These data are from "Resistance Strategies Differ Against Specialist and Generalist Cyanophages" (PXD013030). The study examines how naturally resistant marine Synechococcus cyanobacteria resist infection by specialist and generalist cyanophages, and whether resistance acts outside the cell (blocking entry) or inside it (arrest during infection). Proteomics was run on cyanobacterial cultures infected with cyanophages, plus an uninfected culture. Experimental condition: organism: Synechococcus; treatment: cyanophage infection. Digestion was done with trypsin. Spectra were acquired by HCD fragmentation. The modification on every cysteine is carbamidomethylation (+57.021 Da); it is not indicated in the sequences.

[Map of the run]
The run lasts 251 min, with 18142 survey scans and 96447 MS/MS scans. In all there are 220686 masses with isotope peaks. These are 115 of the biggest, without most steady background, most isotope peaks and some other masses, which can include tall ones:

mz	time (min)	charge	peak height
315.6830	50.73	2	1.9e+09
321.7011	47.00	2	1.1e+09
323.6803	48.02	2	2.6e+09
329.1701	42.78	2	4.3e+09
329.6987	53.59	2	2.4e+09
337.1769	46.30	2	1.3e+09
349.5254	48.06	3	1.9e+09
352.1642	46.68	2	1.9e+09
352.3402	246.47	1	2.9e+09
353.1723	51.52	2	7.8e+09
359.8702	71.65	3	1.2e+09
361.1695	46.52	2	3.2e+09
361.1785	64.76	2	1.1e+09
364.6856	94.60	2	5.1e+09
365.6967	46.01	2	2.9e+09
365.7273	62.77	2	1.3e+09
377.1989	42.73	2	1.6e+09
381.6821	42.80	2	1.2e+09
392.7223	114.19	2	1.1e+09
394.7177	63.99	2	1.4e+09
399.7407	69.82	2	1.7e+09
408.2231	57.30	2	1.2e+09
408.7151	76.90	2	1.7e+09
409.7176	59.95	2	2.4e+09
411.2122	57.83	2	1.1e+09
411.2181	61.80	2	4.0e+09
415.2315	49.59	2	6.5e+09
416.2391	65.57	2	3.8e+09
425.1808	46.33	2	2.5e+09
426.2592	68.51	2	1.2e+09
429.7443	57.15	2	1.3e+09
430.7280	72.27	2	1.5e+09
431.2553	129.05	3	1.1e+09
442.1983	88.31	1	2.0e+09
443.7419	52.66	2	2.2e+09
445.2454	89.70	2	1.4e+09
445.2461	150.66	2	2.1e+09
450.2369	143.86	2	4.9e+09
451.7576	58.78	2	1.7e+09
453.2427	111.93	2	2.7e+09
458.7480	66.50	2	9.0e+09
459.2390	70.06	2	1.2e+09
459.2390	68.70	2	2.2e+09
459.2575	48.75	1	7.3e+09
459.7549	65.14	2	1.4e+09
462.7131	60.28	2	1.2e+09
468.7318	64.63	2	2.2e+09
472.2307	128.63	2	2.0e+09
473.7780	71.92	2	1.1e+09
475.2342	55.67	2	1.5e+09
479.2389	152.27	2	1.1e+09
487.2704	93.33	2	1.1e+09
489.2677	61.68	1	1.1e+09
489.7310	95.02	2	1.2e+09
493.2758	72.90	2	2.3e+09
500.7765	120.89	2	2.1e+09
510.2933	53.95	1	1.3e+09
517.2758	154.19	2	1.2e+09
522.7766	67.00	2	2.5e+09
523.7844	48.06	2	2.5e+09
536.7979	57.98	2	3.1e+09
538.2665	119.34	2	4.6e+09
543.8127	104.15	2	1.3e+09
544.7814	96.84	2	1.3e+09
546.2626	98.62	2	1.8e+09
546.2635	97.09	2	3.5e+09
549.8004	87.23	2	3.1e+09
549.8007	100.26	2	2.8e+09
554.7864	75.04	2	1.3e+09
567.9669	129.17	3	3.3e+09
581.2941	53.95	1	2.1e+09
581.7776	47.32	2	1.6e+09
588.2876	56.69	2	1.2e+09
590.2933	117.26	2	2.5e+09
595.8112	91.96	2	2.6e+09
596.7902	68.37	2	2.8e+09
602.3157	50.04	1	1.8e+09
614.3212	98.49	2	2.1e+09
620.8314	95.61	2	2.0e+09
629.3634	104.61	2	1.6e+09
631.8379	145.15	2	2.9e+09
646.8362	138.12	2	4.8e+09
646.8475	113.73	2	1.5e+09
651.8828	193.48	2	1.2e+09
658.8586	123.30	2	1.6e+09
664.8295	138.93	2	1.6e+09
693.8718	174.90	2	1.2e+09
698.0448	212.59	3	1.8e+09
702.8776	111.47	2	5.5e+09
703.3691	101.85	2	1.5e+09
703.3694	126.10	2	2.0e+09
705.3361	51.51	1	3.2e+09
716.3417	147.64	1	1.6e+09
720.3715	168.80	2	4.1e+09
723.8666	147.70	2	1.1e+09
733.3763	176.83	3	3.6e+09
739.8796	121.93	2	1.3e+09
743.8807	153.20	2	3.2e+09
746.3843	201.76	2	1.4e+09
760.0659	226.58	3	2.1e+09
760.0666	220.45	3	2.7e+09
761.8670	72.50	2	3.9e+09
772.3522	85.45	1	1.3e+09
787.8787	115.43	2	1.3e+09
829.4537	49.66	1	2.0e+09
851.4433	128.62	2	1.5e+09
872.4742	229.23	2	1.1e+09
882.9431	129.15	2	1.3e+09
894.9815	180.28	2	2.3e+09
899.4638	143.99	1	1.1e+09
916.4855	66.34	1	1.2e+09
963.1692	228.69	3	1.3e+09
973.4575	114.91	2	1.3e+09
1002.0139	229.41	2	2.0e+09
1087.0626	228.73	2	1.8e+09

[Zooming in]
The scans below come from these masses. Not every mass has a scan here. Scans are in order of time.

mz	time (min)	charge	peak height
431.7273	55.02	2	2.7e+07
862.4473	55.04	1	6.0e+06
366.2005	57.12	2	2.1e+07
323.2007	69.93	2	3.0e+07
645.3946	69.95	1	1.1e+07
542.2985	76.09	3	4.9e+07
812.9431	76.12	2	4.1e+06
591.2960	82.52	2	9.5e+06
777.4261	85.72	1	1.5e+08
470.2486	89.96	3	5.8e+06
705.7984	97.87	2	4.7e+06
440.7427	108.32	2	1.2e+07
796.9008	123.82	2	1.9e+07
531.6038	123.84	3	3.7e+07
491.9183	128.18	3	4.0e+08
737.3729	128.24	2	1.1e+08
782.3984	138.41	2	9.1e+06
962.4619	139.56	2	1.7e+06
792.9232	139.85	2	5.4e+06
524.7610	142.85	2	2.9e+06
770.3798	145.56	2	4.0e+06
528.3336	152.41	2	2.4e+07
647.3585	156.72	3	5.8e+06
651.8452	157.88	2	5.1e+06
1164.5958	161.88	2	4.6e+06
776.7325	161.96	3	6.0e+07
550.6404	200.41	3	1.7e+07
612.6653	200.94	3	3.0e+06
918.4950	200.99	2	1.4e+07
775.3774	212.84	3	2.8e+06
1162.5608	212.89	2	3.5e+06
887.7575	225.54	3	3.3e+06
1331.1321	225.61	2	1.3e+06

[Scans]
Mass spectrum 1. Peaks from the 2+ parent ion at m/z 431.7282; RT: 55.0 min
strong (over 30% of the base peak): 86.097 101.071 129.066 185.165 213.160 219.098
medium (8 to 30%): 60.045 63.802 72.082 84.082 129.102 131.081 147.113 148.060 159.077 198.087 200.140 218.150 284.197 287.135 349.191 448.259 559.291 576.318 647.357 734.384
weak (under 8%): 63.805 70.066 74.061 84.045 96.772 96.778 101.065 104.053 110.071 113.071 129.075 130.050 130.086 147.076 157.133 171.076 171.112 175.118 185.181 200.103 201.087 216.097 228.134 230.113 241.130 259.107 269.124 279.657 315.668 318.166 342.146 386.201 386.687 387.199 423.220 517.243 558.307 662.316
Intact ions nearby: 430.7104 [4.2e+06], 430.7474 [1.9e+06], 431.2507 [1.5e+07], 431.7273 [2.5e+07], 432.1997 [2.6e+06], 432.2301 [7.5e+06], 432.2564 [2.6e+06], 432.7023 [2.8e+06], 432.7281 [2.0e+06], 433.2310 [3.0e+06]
Peptide matches:
- GASAQVMAK | 99%
Explained peaks: y1 +K 147.113, y2 +A 218.150, y3 +M 349.191, y4 +V 448.259, y5 +Q 576.318, y6 +A 647.357, y7 +S 734.384, b2 +GA 129.066, b3 +S 216.097, b4 +A 287.135, y1-H2O 129.102, y1-NH3 130.086, y2-H2O 200.140, y5-NH3 559.291, y6-NH3++ 315.668, b3-H2O 198.087, b4-H2O 269.124, a2 101.071, int(ASA) 230.113, int(SAQV) 386.201, imm S 60.045, imm V 72.082, imm Q-NH3 84.045, imm K-NH3 84.082, imm M 104.053

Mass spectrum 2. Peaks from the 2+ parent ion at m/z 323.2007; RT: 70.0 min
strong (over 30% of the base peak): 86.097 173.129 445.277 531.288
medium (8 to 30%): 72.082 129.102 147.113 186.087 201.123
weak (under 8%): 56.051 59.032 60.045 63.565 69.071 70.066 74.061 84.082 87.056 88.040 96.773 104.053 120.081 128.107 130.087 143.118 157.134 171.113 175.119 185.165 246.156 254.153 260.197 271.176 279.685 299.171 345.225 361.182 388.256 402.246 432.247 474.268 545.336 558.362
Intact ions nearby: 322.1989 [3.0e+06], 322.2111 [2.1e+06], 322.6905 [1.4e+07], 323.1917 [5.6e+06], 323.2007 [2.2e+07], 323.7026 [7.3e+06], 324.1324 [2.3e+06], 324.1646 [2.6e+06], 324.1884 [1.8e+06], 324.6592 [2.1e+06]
Peptide matches:
- SLGGALK | 95%
Explained peaks: y1 +K 147.113, y2 +L 260.197, y4 +GA 388.256, y5 +G 445.277, y6 +L 558.362, y6++ 279.685, b2 +SL 201.123, y1-H2O 129.102, y1-NH3 130.087, a1 60.045, a2 173.129, int(LG-CO) 143.118, int(LG) 171.113, int(GGA) 186.087, int(LGGA) 299.171, imm K-NH3 84.082, imm L/I 86.097

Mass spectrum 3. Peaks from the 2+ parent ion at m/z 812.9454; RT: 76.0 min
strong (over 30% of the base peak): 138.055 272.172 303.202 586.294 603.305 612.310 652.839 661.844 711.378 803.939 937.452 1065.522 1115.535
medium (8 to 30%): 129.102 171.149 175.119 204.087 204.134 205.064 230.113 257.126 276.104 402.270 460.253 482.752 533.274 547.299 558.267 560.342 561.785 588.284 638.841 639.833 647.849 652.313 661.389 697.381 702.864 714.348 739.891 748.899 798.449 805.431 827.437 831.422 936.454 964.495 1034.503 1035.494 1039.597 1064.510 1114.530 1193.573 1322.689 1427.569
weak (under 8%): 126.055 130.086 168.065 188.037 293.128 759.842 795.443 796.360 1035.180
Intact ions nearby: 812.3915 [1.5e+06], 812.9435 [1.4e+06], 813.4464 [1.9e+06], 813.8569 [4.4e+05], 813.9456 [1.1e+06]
Peptide matches:
- RLSGGDQLHTGTVVGK | 99%
Explained peaks: y2 +GK 204.134, y3 +V 303.202, y4 +V 402.270, y6 +GT 560.342, y7 +T 661.389, y8 +H 798.449, y10 +QL 1039.597, b6 586.294, b7 +Q 714.348, b8 +L 827.437, b9 +H 964.495, b9++ 482.752, b10++ +T 533.274, b11++ +G 561.785, b12++ +T 612.310, b13 +V 1322.689, b13++ 661.844, b14++ +V 711.378, b15++ +G 739.891, y1-H2O 129.102, y1-NH3 130.086, b12-H2O++ 603.305, b13-H2O++ 652.839, b14-NH3++ 702.864, parent-H2O++ 803.939

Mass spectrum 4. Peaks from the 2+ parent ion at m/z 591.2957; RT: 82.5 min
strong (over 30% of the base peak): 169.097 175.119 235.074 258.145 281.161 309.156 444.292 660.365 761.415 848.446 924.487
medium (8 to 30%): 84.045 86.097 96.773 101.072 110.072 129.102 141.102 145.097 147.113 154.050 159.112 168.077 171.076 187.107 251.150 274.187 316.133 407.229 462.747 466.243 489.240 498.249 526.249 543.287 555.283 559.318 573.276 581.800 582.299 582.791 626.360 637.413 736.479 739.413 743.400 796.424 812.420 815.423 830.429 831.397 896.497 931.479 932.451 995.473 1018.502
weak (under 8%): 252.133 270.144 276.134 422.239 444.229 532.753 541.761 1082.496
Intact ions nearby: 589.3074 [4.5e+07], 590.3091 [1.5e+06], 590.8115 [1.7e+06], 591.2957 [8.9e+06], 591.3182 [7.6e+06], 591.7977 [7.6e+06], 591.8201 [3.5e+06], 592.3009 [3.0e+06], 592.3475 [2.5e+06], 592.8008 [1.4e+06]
Peptide matches:
- VSM[Oxidation]STTDGLVR | 99%
Explained peaks: y1 +R 175.119, y2 +V 274.187, y4 +GL 444.292, y5 +D 559.318, y6 +T 660.365, y7 +T 761.415, y8 +S 848.446, y9 +M[Oxidation] 995.473, y9++ 498.249, y10++ +S 541.761, b2 +VS 187.107, y7-H2O 743.400, y8-H2O 830.429, y9-CH4SO 931.479, y9-CH4SO++ 466.243, y9-H2O++ 489.240, y10-H2O++ 532.753, b2-H2O 169.097, b3-CH4SO 270.144, b3-H2O 316.133, a2 159.112, imm L/I 86.097

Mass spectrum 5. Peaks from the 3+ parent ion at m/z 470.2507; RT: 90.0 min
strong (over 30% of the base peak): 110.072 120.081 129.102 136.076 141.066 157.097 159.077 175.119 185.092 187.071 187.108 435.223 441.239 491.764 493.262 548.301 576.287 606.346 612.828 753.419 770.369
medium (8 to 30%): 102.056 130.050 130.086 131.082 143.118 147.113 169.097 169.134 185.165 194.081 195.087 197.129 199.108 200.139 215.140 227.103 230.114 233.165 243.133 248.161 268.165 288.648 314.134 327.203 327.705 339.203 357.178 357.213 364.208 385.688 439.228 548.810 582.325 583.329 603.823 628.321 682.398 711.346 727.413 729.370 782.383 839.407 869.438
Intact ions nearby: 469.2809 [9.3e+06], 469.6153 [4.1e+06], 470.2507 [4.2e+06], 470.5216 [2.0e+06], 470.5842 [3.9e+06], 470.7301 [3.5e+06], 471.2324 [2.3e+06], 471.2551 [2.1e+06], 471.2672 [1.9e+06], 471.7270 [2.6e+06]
Peptide matches:
- SPELLVGHHYTR | 99%
Explained peaks: y1 +R 175.119, y3 +YT 439.228, y4 +H 576.287, y4++ 288.648, y5++ +H 357.178, y6 +G 770.369, y6++ 385.688, y7 +V 869.438, y7++ 435.223, y8++ +L 491.764, y9++ +L 548.301, y10++ +E 612.828, y11+++ +P 441.239, b2 +SP 185.092, b3 +E 314.134, y10-H2O++ 603.823, a2 157.097, imm E 102.056, imm H 110.072, imm Y 136.076

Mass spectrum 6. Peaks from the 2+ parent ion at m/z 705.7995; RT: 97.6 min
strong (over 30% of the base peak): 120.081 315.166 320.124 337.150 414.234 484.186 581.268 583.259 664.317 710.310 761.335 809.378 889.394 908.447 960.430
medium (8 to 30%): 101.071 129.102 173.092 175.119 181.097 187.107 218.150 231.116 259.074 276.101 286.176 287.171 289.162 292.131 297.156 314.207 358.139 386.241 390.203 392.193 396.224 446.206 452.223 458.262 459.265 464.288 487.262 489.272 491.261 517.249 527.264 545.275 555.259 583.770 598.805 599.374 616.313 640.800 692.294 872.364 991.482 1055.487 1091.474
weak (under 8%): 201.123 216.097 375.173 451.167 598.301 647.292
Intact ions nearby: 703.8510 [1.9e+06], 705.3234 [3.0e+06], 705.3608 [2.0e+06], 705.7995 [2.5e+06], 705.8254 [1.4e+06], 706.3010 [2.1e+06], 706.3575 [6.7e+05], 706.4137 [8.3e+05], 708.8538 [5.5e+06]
Peptide matches:
- DGFMAQGGCPNTR | 99%
Explained peaks: y1 +R 175.119, y4 +PNT 487.262, y5 +C 647.292, y7 +GG 761.335, y8 +Q 889.394, y9 +A 960.430, y10 +M 1091.474, b3 +DGF 320.124, b4 +M 451.167, y8-NH3 872.364, a3 292.131, imm Q 101.071, imm F 120.081

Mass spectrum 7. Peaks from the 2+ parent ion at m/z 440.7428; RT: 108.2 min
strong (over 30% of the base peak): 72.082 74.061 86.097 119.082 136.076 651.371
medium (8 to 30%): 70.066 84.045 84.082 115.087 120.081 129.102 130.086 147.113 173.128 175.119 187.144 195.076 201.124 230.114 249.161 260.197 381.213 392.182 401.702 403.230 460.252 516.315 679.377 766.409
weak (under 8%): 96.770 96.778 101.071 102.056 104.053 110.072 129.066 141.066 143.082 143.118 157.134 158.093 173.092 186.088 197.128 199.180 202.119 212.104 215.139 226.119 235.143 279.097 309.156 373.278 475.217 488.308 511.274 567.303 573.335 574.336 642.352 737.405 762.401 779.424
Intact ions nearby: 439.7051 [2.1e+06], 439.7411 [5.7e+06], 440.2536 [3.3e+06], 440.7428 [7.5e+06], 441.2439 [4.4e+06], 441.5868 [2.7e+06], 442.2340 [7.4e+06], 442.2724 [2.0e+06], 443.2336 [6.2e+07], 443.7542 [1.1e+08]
Peptide matches:
- TQYDLIK | 99%
Explained peaks: y1 +K 147.113, y2 +I 260.197, y3 +L 373.278, y4 +D 488.308, y5 +Y 651.371, y6 +Q 779.424, b2 +TQ 230.114, y1-H2O 129.102, y1-NH3 130.086, y6-NH3 762.401, y6-H2O++ 381.213, b2-H2O 212.104, a1 74.061, a2 202.119, int(YD) 279.097, int(YDL) 392.182, imm Q-NH3 84.045, imm K-NH3 84.082, imm L/I 86.097, imm Q 101.071, imm Y 136.076

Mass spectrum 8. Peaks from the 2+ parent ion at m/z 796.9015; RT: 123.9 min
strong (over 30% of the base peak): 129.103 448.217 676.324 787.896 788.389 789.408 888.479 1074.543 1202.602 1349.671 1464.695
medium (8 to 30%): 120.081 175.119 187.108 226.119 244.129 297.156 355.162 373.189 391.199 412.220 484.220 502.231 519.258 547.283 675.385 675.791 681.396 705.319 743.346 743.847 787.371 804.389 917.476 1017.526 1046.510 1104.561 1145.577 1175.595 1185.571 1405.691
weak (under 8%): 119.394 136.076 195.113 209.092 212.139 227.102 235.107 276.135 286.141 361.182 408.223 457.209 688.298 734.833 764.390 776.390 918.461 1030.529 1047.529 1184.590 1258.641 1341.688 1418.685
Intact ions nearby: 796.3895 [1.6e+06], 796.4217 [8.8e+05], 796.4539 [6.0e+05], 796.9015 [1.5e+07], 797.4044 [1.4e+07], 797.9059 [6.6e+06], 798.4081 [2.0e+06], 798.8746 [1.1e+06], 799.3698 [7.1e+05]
Peptide matches:
- KDFQGEVIEVSGER | 99%
Explained peaks: y1 +R 175.119, y3 +GE 361.182, y4 +S 448.217, y5 +V 547.283, y6 +E 676.324, y7 +I 789.408, y8 +V 888.479, y9 +E 1017.526, y10 +G 1074.543, y11 +Q 1202.602, y12 +F 1349.671, y13 +D 1464.695, b2 +KD 244.129, b3 +F 391.199, b4 +Q 519.258, b6 +GE 705.319, b7 +V 804.389, b8 +I 917.476, b9 +E 1046.510, b10 +V 1145.577, b13 +SGE 1418.685, y11-H2O 1184.590, y11-NH3 1185.571, b2-H2O 226.119, b2-NH3 227.102, b3-H2O 373.189, b4-NH3 502.231, b6-NH3 688.298, b7-NH3 787.371, a7 776.390, parent-H2O++ 787.896, parent-NH3++ 788.389, int(VS) 187.108, int(FQ) 276.135, int(GEV) 286.141, imm F 120.081

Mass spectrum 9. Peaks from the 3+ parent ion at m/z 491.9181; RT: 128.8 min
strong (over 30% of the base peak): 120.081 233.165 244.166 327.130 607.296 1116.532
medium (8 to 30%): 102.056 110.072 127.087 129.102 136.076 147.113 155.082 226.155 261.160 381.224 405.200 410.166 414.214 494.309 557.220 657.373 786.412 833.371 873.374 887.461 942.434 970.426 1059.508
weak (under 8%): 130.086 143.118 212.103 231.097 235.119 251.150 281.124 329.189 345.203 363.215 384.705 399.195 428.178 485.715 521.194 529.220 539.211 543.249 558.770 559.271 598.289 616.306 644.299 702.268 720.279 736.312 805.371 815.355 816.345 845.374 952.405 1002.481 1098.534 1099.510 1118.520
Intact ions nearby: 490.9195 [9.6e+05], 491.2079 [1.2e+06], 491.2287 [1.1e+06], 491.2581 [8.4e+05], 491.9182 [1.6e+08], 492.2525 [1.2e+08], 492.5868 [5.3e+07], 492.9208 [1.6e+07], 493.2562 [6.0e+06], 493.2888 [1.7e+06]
Peptide matches:
- IFPGGDTEYLHPK | 99%
Explained peaks: y1 +K 147.113, y2 +P 244.166, y3 +H 381.224, y4 +L 494.309, y5 +Y 657.373, y5++ 329.189, y6 +E 786.412, y7 +T 887.461, y8 +D 1002.481, y9 +G 1059.508, y10 +G 1116.532, y10++ 558.770, y11++ +P 607.296, y11+++ 405.200, b2 +IF 261.160, y1-H2O 129.102, y1-NH3 130.086, y2-H2O 226.155, y3-H2O 363.215, y6-H2O++ 384.705, y10-NH3 1099.510, y11-H2O++ 598.289, a2 233.165, int(PG-CO) 127.087, int(PG) 155.082, int(PGG) 212.103, int(TE) 231.097, int(HP) 235.119, int(LH) 251.150, int(PGGD) 327.130, int(YLH) 414.214, int(PGGDT) 428.178, int(PGGDTE) 557.220, imm E 102.056, imm H 110.072, imm F 120.081, imm Y 136.076, y10++ M+1 559.271

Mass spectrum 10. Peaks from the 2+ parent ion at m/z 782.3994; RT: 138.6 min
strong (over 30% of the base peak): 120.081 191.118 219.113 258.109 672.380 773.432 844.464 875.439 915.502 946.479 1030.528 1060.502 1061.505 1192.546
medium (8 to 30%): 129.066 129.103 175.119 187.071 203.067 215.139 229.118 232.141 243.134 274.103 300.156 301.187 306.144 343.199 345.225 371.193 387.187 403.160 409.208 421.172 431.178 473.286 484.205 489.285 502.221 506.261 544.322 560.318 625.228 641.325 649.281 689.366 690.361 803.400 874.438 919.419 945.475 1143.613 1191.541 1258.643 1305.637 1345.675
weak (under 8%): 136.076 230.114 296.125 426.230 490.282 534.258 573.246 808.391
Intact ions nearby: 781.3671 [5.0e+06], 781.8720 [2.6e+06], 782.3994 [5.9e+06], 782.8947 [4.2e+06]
Peptide matches:
- FASDLDAATQAQLGR | 90%
Explained peaks: y1 +R 175.119, y2 +G 232.141, y3 +L 345.225, y4 +Q 473.286, y5 +A 544.322, y6 +Q 672.380, y7 +T 773.432, y8 +A 844.464, y9 +A 915.502, y10 +D 1030.528, y11 +L 1143.613, y12 +D 1258.643, y13 +S 1345.675, b2 +FA 219.113, b3 +S 306.144, b4 +D 421.172, b5 +L 534.258, b6 +D 649.281, b4-H2O 403.160, a2 191.118, a5 506.261, int(DA) 187.071, int(SD) 203.067, int(DL) 229.118, int(TQ) 230.114, int(DAA) 258.109, int(ASD) 274.103, int(LDA) 300.156, int(LDAA) 371.193, int(ASDL) 387.187, int(SDLD) 431.178, imm F 120.081

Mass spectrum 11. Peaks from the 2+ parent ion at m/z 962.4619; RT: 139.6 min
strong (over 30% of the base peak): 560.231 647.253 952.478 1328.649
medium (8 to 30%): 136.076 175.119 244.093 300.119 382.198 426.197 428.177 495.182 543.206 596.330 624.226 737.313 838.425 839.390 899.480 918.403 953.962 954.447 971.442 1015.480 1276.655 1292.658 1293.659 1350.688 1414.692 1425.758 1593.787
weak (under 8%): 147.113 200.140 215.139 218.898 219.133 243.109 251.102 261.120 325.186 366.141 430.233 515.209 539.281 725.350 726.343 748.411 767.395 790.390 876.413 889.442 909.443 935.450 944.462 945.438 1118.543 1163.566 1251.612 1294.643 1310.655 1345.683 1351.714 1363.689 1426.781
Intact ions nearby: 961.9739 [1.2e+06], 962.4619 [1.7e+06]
Peptide matches: no reliable match

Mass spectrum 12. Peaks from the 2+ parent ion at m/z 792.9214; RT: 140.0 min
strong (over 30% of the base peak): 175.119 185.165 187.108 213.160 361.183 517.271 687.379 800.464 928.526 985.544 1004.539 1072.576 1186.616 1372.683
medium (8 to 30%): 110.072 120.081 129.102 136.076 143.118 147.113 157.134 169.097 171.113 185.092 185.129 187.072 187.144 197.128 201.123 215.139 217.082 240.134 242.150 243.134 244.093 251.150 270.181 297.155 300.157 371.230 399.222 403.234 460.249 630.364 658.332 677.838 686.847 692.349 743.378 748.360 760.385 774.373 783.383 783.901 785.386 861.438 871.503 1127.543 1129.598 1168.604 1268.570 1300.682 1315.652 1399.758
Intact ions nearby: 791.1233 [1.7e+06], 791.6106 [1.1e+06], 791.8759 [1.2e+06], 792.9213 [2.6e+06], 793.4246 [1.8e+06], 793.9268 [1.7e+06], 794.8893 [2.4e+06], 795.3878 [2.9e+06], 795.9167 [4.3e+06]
Peptide matches:
- VIGEGGSGGALGIGVADR | 99%
Explained peaks: y1 +R 175.119, y3 +AD 361.183, y4 +V 460.249, y5 +G 517.271, y6 +I 630.364, y7 +G 687.379, y8 +L 800.464, y9 +A 871.503, y10 +G 928.526, y11 +G 985.544, y12 +S 1072.576, y13 +G 1129.598, y14 +G 1186.616, y15 +E 1315.652, y15++ 658.332, y16 +G 1372.683, y16++ 686.847, y17++ +I 743.378, b2 +VI 213.160, b3 +G 270.181, b4 +E 399.222, b10 785.386, y14-H2O 1168.604, y16-H2O++ 677.838, a2 185.165, a4 371.230, int(IG-CO) 143.118, int(AL-CO) 157.134, int(IG) 171.113, int(AL) 185.129, int(GE) 187.072, int(GAL) 242.150, int(GEG) 244.093, int(IGE) 300.157

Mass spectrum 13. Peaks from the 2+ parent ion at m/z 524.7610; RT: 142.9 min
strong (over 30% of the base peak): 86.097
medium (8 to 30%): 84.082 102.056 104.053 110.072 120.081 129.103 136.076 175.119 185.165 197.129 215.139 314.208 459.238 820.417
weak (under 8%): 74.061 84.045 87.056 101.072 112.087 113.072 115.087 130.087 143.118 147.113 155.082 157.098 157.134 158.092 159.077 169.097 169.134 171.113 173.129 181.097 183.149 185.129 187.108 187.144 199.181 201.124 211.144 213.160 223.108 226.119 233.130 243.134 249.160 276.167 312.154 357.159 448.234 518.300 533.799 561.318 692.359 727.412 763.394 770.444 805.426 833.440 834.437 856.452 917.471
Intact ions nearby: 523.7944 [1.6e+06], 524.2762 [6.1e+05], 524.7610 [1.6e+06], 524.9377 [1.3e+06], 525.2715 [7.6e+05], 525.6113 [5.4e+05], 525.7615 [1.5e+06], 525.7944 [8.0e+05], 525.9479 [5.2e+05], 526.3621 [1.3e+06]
Peptide matches:
- MPGAMLAMAR | 70%
- MPGAMIAMAR | 30%
Explained peaks under the best match: y1 +R 175.119, y4 +AMA 448.234, y5 +L 561.318, y6 +M 692.359, y7 +A 763.394, y8 +G 820.417, y9 +P 917.471, y9++ 459.238, b4 357.159, y1-NH3 158.092, int(PGA) 226.119, imm L/I 86.097, imm M 104.053, imm R-NH3 112.087

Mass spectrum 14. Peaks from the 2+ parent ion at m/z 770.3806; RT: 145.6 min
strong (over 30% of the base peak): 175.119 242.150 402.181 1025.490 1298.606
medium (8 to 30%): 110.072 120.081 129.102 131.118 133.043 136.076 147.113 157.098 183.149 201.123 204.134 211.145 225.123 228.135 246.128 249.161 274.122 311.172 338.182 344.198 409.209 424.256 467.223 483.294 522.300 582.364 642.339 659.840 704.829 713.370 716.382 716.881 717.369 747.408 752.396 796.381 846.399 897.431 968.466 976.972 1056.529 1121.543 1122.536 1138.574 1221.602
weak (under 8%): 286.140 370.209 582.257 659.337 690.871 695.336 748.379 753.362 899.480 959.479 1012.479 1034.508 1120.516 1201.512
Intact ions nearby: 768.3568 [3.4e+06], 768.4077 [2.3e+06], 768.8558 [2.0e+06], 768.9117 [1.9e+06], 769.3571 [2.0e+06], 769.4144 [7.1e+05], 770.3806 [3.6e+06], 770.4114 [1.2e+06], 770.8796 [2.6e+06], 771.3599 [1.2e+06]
Peptide matches:
- LQCIGATTLDEYR | 99%
Explained peaks: y1 +R 175.119, y2 +Y 338.182, y3 +E 467.223, y4 +D 582.257, y5 +L 695.336, y6 +T 796.381, y7 +T 897.431, y8 +A 968.466, y9 +G 1025.490, y10 +I 1138.574, y11 +C 1298.606, b2 +LQ 242.150, b3 +C 402.181, y10-NH3 1121.543, y12-H2O++ 704.829, b2-NH3 225.123, int(CI-CO) 246.128, int(CI) 274.122, imm C(cam) 133.043, imm Y 136.076

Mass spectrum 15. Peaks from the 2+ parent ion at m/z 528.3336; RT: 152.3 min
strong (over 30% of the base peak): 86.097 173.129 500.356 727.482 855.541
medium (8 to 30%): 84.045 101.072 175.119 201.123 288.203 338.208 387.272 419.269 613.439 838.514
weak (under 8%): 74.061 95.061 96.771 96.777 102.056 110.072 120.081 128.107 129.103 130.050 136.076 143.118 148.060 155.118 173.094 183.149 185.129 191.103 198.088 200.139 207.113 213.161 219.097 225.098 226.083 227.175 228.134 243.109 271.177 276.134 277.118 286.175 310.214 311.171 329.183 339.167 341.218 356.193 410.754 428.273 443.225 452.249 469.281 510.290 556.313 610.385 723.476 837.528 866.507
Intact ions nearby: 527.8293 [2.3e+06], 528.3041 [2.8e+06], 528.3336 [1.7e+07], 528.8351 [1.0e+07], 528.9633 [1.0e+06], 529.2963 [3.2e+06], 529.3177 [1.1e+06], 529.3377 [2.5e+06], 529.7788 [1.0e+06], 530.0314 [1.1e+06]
Peptide matches:
- TVQNILVLR | 99%
Explained peaks: y1 +R 175.119, y2 +L 288.203, y3 +V 387.272, y4 +L 500.356, y5 +I 613.439, y6 +N 727.482, y7 +Q 855.541, y7++ 428.273, b2 +TV 201.123, b3 +Q 329.183, b4 +N 443.225, b5 +I 556.313, y2-NH3 271.177, y7-NH3 838.514, b3-H2O 311.171, a1 74.061, a2 173.129, int(VQ-CO) 200.139, int(LV) 213.161, int(IL) 227.175, int(VQ) 228.134, int(QN) 243.109, int(NIL) 341.218, int(QNI) 356.193, imm Q-NH3 84.045, imm L/I 86.097, imm Q 101.072

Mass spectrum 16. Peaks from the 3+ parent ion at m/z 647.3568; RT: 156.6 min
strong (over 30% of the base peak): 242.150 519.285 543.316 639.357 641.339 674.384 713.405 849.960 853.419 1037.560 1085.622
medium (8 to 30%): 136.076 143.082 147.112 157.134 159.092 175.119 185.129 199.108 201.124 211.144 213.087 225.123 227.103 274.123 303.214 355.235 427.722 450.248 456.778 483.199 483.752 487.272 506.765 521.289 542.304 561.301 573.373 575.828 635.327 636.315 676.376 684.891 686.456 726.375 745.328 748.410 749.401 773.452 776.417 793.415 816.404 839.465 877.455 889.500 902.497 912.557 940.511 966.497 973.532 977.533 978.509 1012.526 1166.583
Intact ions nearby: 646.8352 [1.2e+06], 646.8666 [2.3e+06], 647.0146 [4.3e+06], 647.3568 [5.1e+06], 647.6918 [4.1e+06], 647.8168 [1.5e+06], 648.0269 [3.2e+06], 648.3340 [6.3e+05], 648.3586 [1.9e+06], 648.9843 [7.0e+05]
Peptide matches:
- LSLCGQPVPVLHPGPVNR | 90%
Explained peaks: y1 +R 175.119, y5 542.304, y6 +P 639.357, y7 +H 776.417, y8 +L 889.500, y10 +PV 1085.622, y10++ 543.316, b2 +LS 201.124

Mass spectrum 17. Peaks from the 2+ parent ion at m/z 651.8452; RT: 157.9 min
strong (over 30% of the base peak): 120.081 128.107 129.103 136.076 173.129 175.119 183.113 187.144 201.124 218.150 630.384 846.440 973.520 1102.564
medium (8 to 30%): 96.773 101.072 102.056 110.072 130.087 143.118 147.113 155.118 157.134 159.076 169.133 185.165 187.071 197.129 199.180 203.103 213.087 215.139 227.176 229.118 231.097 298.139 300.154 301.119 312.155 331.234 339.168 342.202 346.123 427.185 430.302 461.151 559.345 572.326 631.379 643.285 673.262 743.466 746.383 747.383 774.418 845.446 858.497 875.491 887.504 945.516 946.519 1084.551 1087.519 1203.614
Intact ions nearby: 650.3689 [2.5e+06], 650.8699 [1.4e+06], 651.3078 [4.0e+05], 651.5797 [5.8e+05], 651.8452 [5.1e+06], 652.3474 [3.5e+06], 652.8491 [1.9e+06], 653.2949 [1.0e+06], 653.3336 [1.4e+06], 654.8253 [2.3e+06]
Peptide matches:
- VTEDDIAEVIAK | 99%
Explained peaks: y1 +K 147.113, y2 +A 218.150, y3 +I 331.234, y4 +V 430.302, y5 +E 559.345, y6 +A 630.384, y7 +I 743.466, y8 +D 858.497, y9 +D 973.520, y10 +E 1102.564, y11 +T 1203.614, b2 +VT 201.124, y1-H2O 129.103, y1-NH3 130.087, y10-H2O 1084.551, b2-H2O 183.113, b3-H2O 312.155, b4-H2O 427.185, a2 173.129, int(TE-CO) 203.103, int(TE-H2O) 213.087, int(DI) 229.118, int(TE) 231.097, int(DIA) 300.154, int(EVI) 342.202, int(TED) 346.123, int(TEDD) 461.151, imm E 102.056

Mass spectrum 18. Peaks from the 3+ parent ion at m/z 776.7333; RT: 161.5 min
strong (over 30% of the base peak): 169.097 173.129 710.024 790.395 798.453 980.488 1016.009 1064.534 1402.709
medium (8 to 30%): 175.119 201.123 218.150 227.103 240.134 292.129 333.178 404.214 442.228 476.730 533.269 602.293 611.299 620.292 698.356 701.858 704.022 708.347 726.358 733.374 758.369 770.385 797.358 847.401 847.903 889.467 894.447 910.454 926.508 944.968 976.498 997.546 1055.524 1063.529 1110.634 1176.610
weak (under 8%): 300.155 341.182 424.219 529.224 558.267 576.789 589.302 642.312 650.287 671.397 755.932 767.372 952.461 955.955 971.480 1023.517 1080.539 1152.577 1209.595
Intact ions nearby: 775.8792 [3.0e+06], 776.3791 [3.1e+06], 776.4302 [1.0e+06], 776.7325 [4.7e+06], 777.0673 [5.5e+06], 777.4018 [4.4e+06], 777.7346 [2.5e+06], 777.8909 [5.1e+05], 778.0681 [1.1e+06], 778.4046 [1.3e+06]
Peptide matches:
- SIPAATFTHPEISSVGLSEADAK | 99%
Explained peaks: y2 +AK 218.150, y3 +D 333.178, y4 +A 404.214, y6 +SE 620.292, y7 +L 733.374, y8 +G 790.395, y9 +V 889.467, y10 +S 976.498, y11 +S 1063.529, y12 +I 1176.610, y14 +PE 1402.709, y14++ 701.858, y15++ +H 770.385, y17++ +FT 894.447, y18++ +T 944.968, y19++ +A 980.488, y20++ +A 1016.009, y21++ +P 1064.534, y21+++ 710.024, b2 +SI 201.123, b10 1023.517, b11 +E 1152.577, b11++ 576.789, y19-H2O++ 971.480, y21-H2O++ 1055.524, a2 173.129, int(PA) 169.097, int(PE) 227.103, int(PAA) 240.134, int(PAAT) 341.182, int(PAATFT) 589.302

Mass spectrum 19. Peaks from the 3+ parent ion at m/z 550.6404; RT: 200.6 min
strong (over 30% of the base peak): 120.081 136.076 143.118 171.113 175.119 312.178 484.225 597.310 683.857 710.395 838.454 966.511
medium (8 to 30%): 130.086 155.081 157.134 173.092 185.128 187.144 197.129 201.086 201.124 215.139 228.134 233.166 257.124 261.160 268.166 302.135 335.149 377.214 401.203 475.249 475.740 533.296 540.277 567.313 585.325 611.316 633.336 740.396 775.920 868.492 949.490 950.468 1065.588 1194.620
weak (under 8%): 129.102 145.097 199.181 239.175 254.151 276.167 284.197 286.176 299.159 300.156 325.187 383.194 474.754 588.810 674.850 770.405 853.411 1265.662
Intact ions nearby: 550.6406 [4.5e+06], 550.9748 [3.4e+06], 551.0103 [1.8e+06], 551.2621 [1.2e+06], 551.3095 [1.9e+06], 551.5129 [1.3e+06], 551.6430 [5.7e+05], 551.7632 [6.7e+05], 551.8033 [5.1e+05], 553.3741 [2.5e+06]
Peptide matches:
- VALTAEVQQLLGDHR | 50%
- VAITAEVQQLLGDHR | 50%
Explained peaks under the best match: y1 +R 175.119, y2 +H 312.178, y4 +GD 484.225, y5 +L 597.310, y5++ 299.159, y6 +L 710.395, y7 +Q 838.454, y8 +Q 966.511, y9 +V 1065.588, y9++ 533.296, y10 +E 1194.620, y11 +A 1265.662, y11++ 633.336, y12++ +T 683.857, y13++ +L 740.396, y14++ +A 775.920, b2 +VA 171.113, b3 +L 284.197, b6 +TAE 585.325, y8-NH3 949.490, y8-H2O++ 474.754, y8-NH3++ 475.249, y10-H2O++ 588.810, y12-H2O++ 674.850, b6-H2O 567.313, a2 143.118, int(TA-CO) 145.097, int(TA-H2O) 155.081, int(AL-CO) 157.134, int(TA) 173.092, int(AL) 185.128, int(LT-CO) 187.144, int(LT-H2O) 197.129, int(AE) 201.086, int(LT) 215.139, int(VQ) 228.134, int(QQ) 257.124, int(ALT-H2O) 268.166, int(ALT) 286.176, int(AEV) 300.156, int(TAE) 302.135, int(TAEV) 401.203

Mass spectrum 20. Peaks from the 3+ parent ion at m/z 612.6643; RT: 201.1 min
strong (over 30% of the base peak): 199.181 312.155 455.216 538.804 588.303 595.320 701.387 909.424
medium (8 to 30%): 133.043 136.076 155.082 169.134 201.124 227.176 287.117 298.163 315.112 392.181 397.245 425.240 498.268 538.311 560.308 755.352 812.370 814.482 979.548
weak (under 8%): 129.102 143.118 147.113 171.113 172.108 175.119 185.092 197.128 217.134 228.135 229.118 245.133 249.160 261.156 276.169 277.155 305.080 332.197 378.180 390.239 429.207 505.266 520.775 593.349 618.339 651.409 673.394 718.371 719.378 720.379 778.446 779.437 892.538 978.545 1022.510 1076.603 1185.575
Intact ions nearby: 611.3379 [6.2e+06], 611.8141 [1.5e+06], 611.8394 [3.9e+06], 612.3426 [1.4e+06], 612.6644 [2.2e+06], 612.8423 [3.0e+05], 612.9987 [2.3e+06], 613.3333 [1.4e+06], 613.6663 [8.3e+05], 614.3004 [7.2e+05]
Peptide matches:
- LIPVDLYLPGCPPRPE | 99%
Explained peaks: y4 498.268, y5 +P 595.320, y5++ 298.163, y6 +C 755.352, y6++ 378.180, y7 +G 812.370, y8 +P 909.424, y8++ 455.216, y9 +L 1022.510, y10 +Y 1185.575, b2 +LI 227.176, b6 651.409, a2 199.181, int(PG) 155.082, int(PV-CO) 169.134, int(PV) 197.128, int(DL-CO) 201.124, int(DL) 229.118, int(LY-CO) 249.160, int(LY) 277.155, int(PVD) 312.155, int(PGC) 315.112, int(LYL) 390.239, int(DLY) 392.181, int(IPVD) 425.240, int(DLYL) 505.266, int(PVDLY) 588.303, int(PVDLYL) 701.387, imm C(cam) 133.043, imm Y 136.076

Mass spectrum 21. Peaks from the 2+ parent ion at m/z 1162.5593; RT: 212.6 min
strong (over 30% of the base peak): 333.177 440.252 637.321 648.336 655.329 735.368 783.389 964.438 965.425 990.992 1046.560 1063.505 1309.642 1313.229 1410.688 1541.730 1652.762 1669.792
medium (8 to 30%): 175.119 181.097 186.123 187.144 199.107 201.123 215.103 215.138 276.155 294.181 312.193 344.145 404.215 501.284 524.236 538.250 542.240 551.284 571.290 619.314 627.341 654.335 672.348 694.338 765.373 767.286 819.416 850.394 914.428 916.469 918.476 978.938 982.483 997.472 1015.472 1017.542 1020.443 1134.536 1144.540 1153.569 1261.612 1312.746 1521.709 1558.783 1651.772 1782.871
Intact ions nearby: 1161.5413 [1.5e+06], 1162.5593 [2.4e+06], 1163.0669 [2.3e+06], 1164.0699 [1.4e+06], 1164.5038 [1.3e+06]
Peptide matches:
- VDEPTLQMTFVVNDSPFAGKE | 99%
Explained peaks: y2 +KE 276.155, y3 +G 333.177, y4 +A 404.215, y5 +F 551.284, y6 +P 648.336, y7 +S 735.368, y8 +D 850.394, y9 +N 964.438, y10 +V 1063.505, y12 +FV 1309.642, y13 +T 1410.688, y14 +M 1541.730, y15 +Q 1669.792, y16 +L 1782.871, y18++ +PT 990.992, b2 +VD 215.103, b3 +E 344.145, b5 +PT 542.240, b6 +L 655.329, b7 +Q 783.389, b8 +M 914.428, b9 +T 1015.472, b11 +FV 1261.612, y15-H2O 1651.772, y15-NH3 1652.762, y18-NH3++ 982.483, b5-H2O 524.236, b6-H2O 637.321, b7-H2O 765.373, b9-H2O 997.472, b10-H2O 1144.540, int(PT-H2O) 181.097, int(GK) 186.123, int(TL-CO) 187.144, int(PT) 199.107, int(TL) 215.138, int(PTL-H2O) 294.181, int(PTL) 312.193, int(PTLQ) 440.252, int(PFAGK) 501.284, int(PTLQM) 571.290

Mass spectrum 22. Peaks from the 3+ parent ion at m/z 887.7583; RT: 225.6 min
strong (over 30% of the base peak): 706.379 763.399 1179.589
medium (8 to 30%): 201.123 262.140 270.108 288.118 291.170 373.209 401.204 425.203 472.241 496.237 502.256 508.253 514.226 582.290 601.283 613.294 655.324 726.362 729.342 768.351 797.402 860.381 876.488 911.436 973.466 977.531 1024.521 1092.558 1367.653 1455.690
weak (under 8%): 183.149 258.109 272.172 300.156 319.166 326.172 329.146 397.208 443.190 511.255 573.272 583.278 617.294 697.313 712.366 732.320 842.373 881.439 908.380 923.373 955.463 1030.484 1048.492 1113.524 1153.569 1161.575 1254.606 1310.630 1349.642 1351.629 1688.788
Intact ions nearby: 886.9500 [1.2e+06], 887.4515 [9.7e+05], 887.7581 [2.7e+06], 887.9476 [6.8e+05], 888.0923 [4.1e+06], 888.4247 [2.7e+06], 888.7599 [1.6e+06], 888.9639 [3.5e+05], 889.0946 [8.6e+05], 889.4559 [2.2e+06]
Peptide matches: unknown

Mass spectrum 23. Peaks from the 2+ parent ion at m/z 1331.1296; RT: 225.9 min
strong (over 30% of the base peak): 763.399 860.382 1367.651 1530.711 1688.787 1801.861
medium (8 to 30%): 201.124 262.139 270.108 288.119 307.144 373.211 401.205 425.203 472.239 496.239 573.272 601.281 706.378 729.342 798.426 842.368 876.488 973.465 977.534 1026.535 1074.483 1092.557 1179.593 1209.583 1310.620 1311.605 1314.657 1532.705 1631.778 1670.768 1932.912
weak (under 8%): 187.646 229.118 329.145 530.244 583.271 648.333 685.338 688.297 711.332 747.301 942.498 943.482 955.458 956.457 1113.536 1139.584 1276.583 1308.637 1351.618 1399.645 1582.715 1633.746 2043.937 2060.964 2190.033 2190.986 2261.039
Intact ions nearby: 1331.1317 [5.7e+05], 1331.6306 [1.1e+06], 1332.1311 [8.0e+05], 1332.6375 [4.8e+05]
Peptide matches: unassigned

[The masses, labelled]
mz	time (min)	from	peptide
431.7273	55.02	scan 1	GASAQVMAK
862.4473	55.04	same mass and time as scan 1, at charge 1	GASAQVMAK
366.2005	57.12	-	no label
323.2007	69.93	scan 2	SLGGALK
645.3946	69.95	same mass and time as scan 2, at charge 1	SLGGALK
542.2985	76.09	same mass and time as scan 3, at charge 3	RLSGGDQLHTGTVVGK
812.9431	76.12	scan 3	RLSGGDQLHTGTVVGK
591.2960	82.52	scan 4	VSM[Oxidation]STTDGLVR
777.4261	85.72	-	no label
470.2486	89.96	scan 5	SPELLVGHHYTR
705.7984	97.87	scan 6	DGFMAQGGCPNTR
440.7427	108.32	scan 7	TQYDLIK
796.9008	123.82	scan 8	KDFQGEVIEVSGER
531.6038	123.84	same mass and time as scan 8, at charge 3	KDFQGEVIEVSGER
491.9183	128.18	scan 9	IFPGGDTEYLHPK
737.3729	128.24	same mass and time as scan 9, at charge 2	IFPGGDTEYLHPK
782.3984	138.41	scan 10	FASDLDAATQAQLGR
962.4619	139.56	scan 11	no label
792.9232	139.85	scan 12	VIGEGGSGGALGIGVADR
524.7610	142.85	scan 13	MPGAMLAMAR (I or L uncertain)
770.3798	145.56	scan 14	LQCIGATTLDEYR
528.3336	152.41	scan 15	TVQNILVLR
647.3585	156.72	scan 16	LSLCGQPVPVLHPGPVNR
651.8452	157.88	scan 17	VTEDDIAEVIAK
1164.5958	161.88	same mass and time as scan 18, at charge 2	SIPAATFTHPEISSVGLSEADAK
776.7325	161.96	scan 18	SIPAATFTHPEISSVGLSEADAK
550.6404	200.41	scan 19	VALTAEVQQLLGDHR (I or L uncertain)
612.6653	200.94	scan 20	LIPVDLYLPGCPPRPE
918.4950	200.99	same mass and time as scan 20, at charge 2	LIPVDLYLPGCPPRPE
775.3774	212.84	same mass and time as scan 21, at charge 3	VDEPTLQMTFVVNDSPFAGKE
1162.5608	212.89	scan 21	VDEPTLQMTFVVNDSPFAGKE
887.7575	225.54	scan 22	no label
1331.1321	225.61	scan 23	no label